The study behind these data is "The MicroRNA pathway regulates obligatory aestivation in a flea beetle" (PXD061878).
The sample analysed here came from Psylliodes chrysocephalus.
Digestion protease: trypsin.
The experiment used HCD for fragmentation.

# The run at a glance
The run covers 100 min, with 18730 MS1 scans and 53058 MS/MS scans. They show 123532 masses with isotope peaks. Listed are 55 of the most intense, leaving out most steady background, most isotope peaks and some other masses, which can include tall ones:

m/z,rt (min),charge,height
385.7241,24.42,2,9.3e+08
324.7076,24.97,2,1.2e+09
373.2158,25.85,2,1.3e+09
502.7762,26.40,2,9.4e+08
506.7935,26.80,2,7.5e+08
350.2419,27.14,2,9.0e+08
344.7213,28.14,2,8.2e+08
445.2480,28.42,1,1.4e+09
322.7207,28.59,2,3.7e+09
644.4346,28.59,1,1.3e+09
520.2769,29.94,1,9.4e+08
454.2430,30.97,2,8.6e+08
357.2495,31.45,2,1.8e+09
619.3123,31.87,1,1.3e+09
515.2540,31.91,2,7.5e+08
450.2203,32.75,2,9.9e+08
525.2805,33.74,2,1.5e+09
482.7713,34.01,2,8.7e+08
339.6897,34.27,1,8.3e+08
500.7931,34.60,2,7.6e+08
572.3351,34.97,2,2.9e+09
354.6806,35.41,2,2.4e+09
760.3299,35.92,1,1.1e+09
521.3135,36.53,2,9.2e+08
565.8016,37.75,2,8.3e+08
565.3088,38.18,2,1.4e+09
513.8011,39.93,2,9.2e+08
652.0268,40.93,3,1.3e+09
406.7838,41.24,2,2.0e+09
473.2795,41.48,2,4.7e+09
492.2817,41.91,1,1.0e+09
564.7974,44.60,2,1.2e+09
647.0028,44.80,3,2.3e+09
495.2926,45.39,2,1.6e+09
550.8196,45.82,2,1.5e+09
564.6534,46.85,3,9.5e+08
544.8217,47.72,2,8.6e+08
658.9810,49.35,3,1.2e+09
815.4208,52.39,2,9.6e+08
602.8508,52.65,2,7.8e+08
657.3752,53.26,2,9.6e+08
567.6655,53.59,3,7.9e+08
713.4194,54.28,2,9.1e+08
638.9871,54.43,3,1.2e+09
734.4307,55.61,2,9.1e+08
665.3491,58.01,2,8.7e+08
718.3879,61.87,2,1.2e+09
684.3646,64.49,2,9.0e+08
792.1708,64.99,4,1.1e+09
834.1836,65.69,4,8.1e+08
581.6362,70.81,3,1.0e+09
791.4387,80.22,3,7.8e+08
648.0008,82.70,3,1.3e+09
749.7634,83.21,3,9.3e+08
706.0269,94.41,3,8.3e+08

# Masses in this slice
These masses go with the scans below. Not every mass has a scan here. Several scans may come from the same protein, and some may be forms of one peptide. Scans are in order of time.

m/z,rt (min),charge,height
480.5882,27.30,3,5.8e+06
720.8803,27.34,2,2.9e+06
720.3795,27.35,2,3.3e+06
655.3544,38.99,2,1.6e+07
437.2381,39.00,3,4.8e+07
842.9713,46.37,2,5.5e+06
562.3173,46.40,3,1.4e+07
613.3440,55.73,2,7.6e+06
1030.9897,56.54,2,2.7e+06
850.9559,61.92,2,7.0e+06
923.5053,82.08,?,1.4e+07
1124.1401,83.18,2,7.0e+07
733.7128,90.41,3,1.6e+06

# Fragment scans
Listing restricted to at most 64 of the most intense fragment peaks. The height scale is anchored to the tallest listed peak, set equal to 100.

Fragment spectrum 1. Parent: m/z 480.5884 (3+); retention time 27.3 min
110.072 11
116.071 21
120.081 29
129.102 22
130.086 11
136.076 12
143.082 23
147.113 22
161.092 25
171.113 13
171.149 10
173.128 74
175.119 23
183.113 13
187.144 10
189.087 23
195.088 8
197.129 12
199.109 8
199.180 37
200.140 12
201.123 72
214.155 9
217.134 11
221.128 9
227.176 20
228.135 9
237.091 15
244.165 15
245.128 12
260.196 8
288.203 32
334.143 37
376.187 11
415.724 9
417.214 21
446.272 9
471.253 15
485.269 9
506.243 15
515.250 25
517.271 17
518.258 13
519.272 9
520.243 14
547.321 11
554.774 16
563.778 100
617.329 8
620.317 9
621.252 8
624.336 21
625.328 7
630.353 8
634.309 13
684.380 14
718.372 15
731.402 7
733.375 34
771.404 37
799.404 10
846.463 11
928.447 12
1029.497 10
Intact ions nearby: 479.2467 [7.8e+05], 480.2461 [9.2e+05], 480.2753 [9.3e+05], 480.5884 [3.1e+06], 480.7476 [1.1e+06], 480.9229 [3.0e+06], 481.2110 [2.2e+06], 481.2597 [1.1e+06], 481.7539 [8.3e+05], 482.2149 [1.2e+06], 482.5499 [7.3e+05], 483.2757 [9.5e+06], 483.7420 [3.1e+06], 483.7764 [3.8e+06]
Marked peaks: 175.119 [y1 +R]; 288.203 [y2 +I]; 446.272 [y4 +AS]; 547.321 [y5 +T]; 684.380 [y6 +H]; 799.404 [y7 +D]; 928.447 [y8 +E]; 1029.497 [y9 +T]; 515.250 [y9++]; 563.778 [y10++ +P]; 376.187 [y10+++]; 620.317 [y11++ +I]; 201.123 [b2 +SL]; 506.243 [y9-H2O++]; 554.774 [y10-H2O++]; 183.113 [b2-H2O]; 173.128 [a2]; 110.072 [Imm-H]
Matches:
#1 SLIPTEDHTASIR, probability 99%

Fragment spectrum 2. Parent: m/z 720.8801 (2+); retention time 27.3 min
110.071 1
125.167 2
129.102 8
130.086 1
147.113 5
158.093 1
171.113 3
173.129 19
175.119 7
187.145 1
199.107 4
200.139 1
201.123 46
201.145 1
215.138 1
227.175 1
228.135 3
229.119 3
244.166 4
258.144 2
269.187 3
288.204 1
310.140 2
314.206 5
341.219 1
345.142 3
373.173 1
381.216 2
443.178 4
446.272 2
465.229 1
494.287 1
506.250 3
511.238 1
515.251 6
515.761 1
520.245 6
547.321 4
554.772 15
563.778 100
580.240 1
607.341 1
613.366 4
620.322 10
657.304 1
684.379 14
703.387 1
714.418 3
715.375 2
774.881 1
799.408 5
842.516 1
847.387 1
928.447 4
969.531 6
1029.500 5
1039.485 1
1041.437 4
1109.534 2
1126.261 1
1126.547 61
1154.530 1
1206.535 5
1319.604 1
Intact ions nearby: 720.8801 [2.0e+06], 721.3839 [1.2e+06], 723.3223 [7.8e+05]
Marked peaks: 175.119 [y1 +R]; 288.204 [y2 +I]; 446.272 [y4 +AS]; 547.321 [y5 +T]; 684.379 [y6 +H]; 799.408 [y7 +D]; 928.447 [y8 +E]; 1029.500 [y9 +T]; 515.251 [y9++]; 1126.547 [y10 +P]; 563.778 [y10++]; 620.322 [y11++ +I]; 201.123 [b2 +SL]; 314.206 [b3 +I]; 158.093 [y1-NH3]; 506.250 [y9-H2O++]; 1109.534 [y10-NH3]; 554.772 [y10-H2O++]; 173.129 [a2]; 171.113 [int PT-CO]; 199.107 [int PT]; 227.175 [int LI]; 443.178 [int PTED]; 580.240 [int PTEDH]; 110.071 [Imm-H]
Matches:
#1 SLIPTEDHTASIR isolated at M+1, probability 99%

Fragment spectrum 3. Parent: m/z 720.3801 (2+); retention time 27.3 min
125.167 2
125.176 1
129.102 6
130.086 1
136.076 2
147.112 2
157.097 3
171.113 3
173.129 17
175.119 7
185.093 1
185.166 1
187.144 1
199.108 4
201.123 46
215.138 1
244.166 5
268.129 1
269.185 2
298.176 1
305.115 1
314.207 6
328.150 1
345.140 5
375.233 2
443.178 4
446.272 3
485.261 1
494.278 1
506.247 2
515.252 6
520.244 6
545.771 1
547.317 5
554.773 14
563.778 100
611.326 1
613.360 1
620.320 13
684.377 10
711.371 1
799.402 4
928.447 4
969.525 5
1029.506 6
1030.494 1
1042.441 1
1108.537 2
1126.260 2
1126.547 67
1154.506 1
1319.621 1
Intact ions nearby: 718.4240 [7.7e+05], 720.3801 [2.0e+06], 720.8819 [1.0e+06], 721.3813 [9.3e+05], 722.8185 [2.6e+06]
Same neutral mass as scan 1, at another charge and at about the same time. Recurring here: that scan's y4, y5, y6, y7, y8, y9++, y10++ and y11++.
Marked peaks: 175.119 [y1 +R]; 375.233 [y3 +SI]; 446.272 [y4 +A]; 547.317 [y5 +T]; 684.377 [y6 +H]; 799.402 [y7 +D]; 928.447 [y8 +E]; 515.252 [y9++ +T]; 1126.547 [y10 +P]; 563.778 [y10++]; 620.320 [y11++ +I]; 201.123 [b2 +SL]; 314.207 [b3 +I]; 506.247 [y9-H2O++]; 1108.537 [y10-H2O]; 554.773 [y10-H2O++]; 173.129 [a2]; 711.371 [parent-H2O++]; 171.113 [int PT-CO]; 199.108 [int PT]; 328.150 [int PTE]; 443.178 [int PTED]
Matches:
#1 SLIPTEDHTASIR, probability 99%

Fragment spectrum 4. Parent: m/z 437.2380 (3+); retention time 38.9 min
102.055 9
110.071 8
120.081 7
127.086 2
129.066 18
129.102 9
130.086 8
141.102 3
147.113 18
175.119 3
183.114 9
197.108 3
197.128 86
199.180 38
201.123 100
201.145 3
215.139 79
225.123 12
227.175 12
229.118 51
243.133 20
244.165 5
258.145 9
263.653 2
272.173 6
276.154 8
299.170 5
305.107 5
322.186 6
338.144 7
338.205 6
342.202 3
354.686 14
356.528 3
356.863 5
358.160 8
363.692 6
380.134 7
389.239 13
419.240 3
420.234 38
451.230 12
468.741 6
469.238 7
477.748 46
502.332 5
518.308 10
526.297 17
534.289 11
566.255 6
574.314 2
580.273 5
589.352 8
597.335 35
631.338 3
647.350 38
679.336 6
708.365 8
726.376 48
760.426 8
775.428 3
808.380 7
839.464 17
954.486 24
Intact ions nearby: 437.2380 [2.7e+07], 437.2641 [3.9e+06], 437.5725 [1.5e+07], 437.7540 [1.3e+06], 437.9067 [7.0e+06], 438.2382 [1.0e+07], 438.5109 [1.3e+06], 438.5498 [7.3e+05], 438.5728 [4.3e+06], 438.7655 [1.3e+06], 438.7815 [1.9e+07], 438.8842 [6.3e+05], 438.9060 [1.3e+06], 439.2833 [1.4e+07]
Marked peaks: 147.113 [y1 +K]; 276.154 [y2 +E]; 389.239 [y3 +L]; 526.297 [y4 +H]; 263.653 [y4++]; 597.335 [y5 +A]; 299.170 [y5++]; 726.376 [y6 +E]; 363.692 [y6++]; 839.464 [y7 +L]; 420.234 [y7++]; 954.486 [y8 +D]; 477.748 [y8++]; 534.289 [y9++ +I]; 356.528 [y9+++]; 243.133 [b2 +EI]; 129.102 [y1-H2O]; 130.086 [y1-NH3]; 258.145 [y2-H2O]; 708.365 [y6-H2O]; 354.686 [y6-H2O++]; 468.741 [y8-H2O++]; 469.238 [y8-NH3++]; 225.123 [b2-H2O]; 338.205 [b3-H2O]; 102.055 [a1]; 215.139 [a2]; 199.180 [int II-CO]; 201.123 [int ID-CO]; 227.175 [int II]; 229.118 [int ID]; 322.186 [int AHL]; 338.144 [int EAH]; 342.202 [int IID]; 358.160 [int DLE]; 451.230 [int LEAH]; 110.071 [Imm-H]
Matches:
#1 EIIDLEAHLEK, probability 99%

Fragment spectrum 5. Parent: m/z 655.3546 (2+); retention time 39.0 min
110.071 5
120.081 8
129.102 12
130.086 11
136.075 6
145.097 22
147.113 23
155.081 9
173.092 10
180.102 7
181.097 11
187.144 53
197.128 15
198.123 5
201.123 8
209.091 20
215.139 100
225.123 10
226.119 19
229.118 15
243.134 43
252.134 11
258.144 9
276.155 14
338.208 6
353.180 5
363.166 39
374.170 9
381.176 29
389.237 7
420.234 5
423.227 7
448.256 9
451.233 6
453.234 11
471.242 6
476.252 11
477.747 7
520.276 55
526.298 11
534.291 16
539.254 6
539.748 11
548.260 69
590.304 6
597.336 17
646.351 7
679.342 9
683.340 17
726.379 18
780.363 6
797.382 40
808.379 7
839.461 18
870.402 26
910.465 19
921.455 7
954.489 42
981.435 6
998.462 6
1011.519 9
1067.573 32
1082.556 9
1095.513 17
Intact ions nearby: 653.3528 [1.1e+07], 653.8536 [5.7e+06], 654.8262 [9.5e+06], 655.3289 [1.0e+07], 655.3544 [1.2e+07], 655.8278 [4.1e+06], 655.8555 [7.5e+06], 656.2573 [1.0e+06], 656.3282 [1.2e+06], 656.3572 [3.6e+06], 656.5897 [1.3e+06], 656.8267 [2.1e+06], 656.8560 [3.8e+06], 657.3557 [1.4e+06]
Same neutral mass as scan 4, at another charge and at about the same time. Shared peaks include that scan's y4, y5, y6, y7, y7++, y8, y8++ and y9++.
Marked peaks: 147.113 [y1 +K]; 276.155 [y2 +E]; 389.237 [y3 +L]; 526.298 [y4 +H]; 597.336 [y5 +A]; 726.379 [y6 +E]; 839.461 [y7 +L]; 420.234 [y7++]; 954.489 [y8 +D]; 477.747 [y8++]; 1067.573 [y9 +I]; 534.291 [y9++]; 243.134 [b2 +EI]; 471.242 [b4 +ID]; 129.102 [y1-H2O]; 130.086 [y1-NH3]; 258.144 [y2-H2O]; 225.123 [b2-H2O]; 338.208 [b3-H2O]; 453.234 [b4-H2O]; 215.139 [a2]; 646.351 [parent-H2O++]; 451.233 [int LEAH]; 110.071 [Imm-H]
Matches:
#1 EIIDLEAHLEK, probability 99%

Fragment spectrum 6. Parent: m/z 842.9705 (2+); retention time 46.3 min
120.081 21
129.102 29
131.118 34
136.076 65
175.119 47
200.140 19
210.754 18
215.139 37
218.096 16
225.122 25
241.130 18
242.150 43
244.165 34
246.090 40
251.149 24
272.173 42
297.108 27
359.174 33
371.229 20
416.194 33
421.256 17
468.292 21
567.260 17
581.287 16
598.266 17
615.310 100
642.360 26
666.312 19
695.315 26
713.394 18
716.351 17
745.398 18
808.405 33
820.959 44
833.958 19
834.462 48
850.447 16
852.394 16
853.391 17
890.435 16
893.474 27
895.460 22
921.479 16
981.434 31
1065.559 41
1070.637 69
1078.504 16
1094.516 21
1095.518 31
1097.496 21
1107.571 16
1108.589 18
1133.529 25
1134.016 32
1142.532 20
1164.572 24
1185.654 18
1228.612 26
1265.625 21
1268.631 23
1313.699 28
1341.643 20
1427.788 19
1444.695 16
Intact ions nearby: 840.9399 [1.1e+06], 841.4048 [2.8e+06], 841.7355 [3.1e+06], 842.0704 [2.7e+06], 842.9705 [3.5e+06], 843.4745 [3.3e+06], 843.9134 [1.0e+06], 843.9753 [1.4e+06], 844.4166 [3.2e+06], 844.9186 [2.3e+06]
Marked peaks: 175.119 [y1 +R]; 1070.637 [y9]; 1185.654 [y10 +D]; 1427.788 [y12 +LE]; 615.310 [b5]; 713.394 [y6-NH3]; 241.130 [b2-NH3]; 833.958 [parent-H2O++]; 834.462 [parent-NH3++]
Matches:
#1 TRLEDLNLVLNQTR, probability 90%

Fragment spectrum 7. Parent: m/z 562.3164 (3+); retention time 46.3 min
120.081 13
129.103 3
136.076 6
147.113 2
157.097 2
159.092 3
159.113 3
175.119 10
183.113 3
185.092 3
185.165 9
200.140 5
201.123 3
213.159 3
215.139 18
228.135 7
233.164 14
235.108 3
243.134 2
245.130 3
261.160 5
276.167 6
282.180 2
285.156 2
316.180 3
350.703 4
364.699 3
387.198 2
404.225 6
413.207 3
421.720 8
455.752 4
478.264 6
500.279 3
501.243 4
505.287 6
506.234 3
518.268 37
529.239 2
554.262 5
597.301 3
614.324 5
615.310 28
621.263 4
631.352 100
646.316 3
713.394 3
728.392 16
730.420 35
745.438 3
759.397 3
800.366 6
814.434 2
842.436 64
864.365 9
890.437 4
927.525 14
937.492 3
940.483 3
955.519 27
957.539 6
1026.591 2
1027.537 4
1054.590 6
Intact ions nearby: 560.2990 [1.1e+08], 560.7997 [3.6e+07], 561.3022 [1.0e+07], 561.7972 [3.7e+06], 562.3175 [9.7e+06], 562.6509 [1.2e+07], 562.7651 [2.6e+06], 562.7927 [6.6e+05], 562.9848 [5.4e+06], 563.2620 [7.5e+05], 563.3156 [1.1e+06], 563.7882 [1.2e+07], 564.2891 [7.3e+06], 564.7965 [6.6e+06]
Marked peaks: 175.119 [y1 +R]; 276.167 [y2 +T]; 404.225 [y3 +Q]; 518.268 [y4 +N]; 631.352 [y5 +L]; 316.180 [y5++]; 730.420 [y6 +V]; 957.539 [y8 +NL]; 500.279 [b4]; 615.310 [b5 +D]; 728.392 [b6 +L]; 364.699 [b6++]; 842.436 [b7 +N]; 421.720 [b7++]; 955.519 [b8 +L]; 478.264 [b8++]; 1054.590 [b9 +V]; 387.198 [y3-NH3]; 501.243 [y4-NH3]; 614.324 [y5-NH3]; 713.394 [y6-NH3]; 597.301 [b5-H2O]; 413.207 [b7-NH3++]; 927.525 [a8]; 1026.591 [a9]; 185.165 [int LV-CO]; 200.140 [int LN-CO]; 213.159 [int LV]; 215.139 [int LE-CO]; 228.135 [int LN]; 243.134 [int LE]
Matches:
#1 TRLEDLNLVLNQTR, probability 99%

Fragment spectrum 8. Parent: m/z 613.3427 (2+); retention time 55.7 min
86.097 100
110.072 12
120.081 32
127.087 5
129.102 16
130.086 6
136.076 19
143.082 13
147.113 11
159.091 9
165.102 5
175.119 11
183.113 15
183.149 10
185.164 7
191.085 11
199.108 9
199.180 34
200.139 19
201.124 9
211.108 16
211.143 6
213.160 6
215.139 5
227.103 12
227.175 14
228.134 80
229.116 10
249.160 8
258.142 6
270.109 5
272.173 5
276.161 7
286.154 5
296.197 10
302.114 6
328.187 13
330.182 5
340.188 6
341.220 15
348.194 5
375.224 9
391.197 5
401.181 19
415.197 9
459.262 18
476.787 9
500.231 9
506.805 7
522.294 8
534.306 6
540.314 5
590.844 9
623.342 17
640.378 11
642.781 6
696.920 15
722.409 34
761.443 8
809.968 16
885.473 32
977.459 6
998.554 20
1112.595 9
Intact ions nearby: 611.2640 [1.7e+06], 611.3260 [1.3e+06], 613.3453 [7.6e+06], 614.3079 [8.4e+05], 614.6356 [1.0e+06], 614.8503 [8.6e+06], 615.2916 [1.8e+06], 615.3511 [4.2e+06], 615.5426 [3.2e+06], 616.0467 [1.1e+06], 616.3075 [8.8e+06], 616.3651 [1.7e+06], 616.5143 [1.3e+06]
Marked peaks: 147.113 [y1 +K]; 375.224 [y3 +VE]; 522.294 [y4 +F]; 623.342 [y5 +T]; 722.409 [y6 +V]; 885.473 [y7 +Y]; 998.554 [y8 +L]; 1112.595 [y9 +N]; 228.134 [b2 +IN]; 341.220 [b3 +L]; 129.102 [y1-H2O]; 130.086 [y1-NH3]; 258.142 [y2-H2O]; 211.108 [b2-NH3]; 200.139 [a2]; 183.113 [int VT-H2O]; 201.124 [int VT]; 330.182 [int VTF-H2O]; 348.194 [int VTF]; 391.197 [int NLY]; 86.097 [Imm-L/I]; 120.081 [Imm-F]; 136.076 [Imm-Y]
Matches:
#1 INLYVTFVEK, probability 99%

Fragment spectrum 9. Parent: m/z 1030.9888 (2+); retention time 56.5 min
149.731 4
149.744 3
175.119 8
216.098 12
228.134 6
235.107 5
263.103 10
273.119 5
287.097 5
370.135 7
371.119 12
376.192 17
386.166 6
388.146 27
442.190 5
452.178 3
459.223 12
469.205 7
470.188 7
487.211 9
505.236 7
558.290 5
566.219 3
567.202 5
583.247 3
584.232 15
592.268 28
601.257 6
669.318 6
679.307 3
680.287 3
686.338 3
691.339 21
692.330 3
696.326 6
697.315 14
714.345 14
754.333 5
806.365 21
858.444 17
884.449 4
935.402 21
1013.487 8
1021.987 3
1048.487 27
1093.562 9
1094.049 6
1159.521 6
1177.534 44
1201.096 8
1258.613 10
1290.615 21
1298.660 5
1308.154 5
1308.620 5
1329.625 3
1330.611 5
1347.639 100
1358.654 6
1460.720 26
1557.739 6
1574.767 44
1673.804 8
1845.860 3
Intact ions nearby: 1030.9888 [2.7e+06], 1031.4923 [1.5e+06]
Marked peaks: 175.119 [y1 +R]; 376.192 [y3 +SN]; 505.236 [y4 +E]; 592.268 [y5 +S]; 691.339 [y6 +V]; 806.365 [y7 +D]; 935.402 [y8 +E]; 1048.487 [y9 +L]; 1177.534 [y10 +E]; 1290.615 [y11 +L]; 1347.639 [y12 +G]; 1460.720 [y13 +L]; 1574.767 [y14 +N]; 1845.860 [y17 +GDV]; 216.098 [b2 +TN]; 273.119 [b3 +G]; 388.146 [b4 +D]; 487.211 [b5 +V]; 601.257 [b6 +N]; 714.345 [b7 +L]; 884.449 [b9 +GL]; 1013.487 [b10 +E]; 1159.521 [y10-H2O]; 1329.625 [y12-H2O]; 1330.611 [y12-NH3]; 1557.739 [y14-NH3]; 370.135 [b4-H2O]; 371.119 [b4-NH3]; 469.205 [b5-H2O]; 470.188 [b5-NH3]; 583.247 [b6-H2O]; 584.232 [b6-NH3]; 696.326 [b7-H2O]; 697.315 [b7-NH3]; 754.333 [b8-NH3]; 1021.987 [parent-H2O++]; 228.134 [int NL]; 287.097 [int NGD]; 386.166 [int NGDV]
Matches:
#1 TNGDVNLGLELEDVSESNR, probability 99%

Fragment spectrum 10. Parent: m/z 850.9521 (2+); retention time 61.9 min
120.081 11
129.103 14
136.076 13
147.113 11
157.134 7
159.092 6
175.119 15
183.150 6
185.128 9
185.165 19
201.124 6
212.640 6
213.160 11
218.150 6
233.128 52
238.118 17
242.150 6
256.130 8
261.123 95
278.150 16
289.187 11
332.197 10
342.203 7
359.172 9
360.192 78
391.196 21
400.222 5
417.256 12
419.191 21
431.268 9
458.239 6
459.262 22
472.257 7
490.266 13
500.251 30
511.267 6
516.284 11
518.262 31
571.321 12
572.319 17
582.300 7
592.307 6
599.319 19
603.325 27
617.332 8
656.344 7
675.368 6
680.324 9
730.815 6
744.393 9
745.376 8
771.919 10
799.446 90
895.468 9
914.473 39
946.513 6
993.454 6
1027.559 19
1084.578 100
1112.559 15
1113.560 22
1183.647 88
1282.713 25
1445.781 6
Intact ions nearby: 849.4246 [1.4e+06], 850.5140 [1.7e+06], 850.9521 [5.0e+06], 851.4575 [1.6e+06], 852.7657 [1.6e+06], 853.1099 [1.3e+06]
Marked peaks: 147.113 [y1 +K]; 218.150 [y2 +A]; 289.187 [y3 +A]; 603.325 [y5 +WQ]; 799.446 [y7 +PV]; 914.473 [y8 +D]; 1027.559 [y9 +I]; 1084.578 [y10 +G]; 1183.647 [y11 +V]; 1282.713 [y12 +V]; 1445.781 [y13 +Y]; 771.919 [y14++ +P]; 256.130 [b3 +GTP]; 419.191 [b4 +Y]; 518.262 [b5 +V]; 617.332 [b6 +V]; 129.103 [y1-H2O]; 201.124 [y2-NH3]; 400.222 [y4-NH3]; 238.118 [b3-H2O]; 500.251 [b5-H2O]; 599.319 [b6-H2O]; 656.344 [b7-H2O]; 391.196 [a4]; 490.266 [a5]; 233.128 [int PY-CO]; 261.123 [int PY]; 360.192 [int PYV]; 459.262 [int PYVV]; 511.267 [int PVWQ]; 516.284 [int PYVVG]; 582.300 [int PVWQA]; 136.076 [Imm-Y]; 159.092 [Imm-W]
Matches:
#1 GTPYVVGIDPVWQAAK, probability 99%

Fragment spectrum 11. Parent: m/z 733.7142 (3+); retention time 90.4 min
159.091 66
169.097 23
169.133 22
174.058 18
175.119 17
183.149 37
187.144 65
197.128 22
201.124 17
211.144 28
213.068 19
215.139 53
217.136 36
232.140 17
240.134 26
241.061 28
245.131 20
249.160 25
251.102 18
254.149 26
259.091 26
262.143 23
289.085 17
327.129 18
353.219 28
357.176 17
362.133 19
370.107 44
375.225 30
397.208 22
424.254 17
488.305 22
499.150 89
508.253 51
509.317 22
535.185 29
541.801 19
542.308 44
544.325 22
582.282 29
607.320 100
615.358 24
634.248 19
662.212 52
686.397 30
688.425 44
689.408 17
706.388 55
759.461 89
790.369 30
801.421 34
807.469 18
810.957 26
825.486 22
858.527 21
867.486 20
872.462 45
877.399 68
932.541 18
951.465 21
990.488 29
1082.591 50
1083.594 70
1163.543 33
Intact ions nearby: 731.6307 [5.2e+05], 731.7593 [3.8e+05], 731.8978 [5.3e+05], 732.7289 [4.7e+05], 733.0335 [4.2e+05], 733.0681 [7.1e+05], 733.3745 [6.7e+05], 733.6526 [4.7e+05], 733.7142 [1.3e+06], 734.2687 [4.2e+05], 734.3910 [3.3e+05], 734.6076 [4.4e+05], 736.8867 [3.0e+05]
Marked peaks: 262.143 [y2 +DK]; 375.225 [y3 +L]; 488.305 [y4 +L]; 688.425 [y6 +SL]; 759.461 [y7 +A]; 858.527 [y8 +V]; 215.139 [b2 +TL]; 542.308 [b5 +VDL]; 197.128 [b2-H2O]; 187.144 [a2]
Matches:
#1 TLVDLFDGSDYNVASLLLDK isolated at M+1, probability 90%

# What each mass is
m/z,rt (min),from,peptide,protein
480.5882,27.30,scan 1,SLIPTEDHTASIR,V-type proton ATPase subunit a (A0A9P0GHN4)
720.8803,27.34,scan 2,SLIPTEDHTASIR isolated at M+1,V-type proton ATPase subunit a (A0A9P0GHN4)
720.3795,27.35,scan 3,SLIPTEDHTASIR,V-type proton ATPase subunit a (A0A9P0GHN4)
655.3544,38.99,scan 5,EIIDLEAHLEK,V-type proton ATPase subunit a (A0A9P0GHN4)
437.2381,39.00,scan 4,EIIDLEAHLEK,V-type proton ATPase subunit a (A0A9P0GHN4)
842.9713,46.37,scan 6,TRLEDLNLVLNQTR,V-type proton ATPase subunit a (A0A9P0GHN4)
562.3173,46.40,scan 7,TRLEDLNLVLNQTR,V-type proton ATPase subunit a (A0A9P0GHN4)
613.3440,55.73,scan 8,INLYVTFVEK,Tudor domain-containing protein (A0A9P0CR83)
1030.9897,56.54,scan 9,TNGDVNLGLELEDVSESNR,V-type proton ATPase subunit a (A0A9P0GHN4)
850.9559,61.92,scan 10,GTPYVVGIDPVWQAAK,V-type proton ATPase subunit a (A0A9P0GHN4)
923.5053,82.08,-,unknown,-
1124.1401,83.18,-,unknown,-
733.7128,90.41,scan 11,TLVDLFDGSDYNVASLLLDK isolated at M+1,Tudor domain-containing protein (A0A9P0CR83)

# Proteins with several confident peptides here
- Scans 1, 2, 3, 4, 5, 6, 7, 9 and 10: 5 peptides of V-type proton ATPase subunit a (PSYICH_LOCUS10200, A0A9P0GHN4). These scans cover residues 93-103, 155-167, 265-278, 507-522 and 692-710 of its 857 residues.
- Scans 8 and 11: 2 peptides of Tudor domain-containing protein (PSYICH_LOCUS5422, A0A9P0CR83). These scans cover residues 7-16 and 576-595 of its 3040 residues.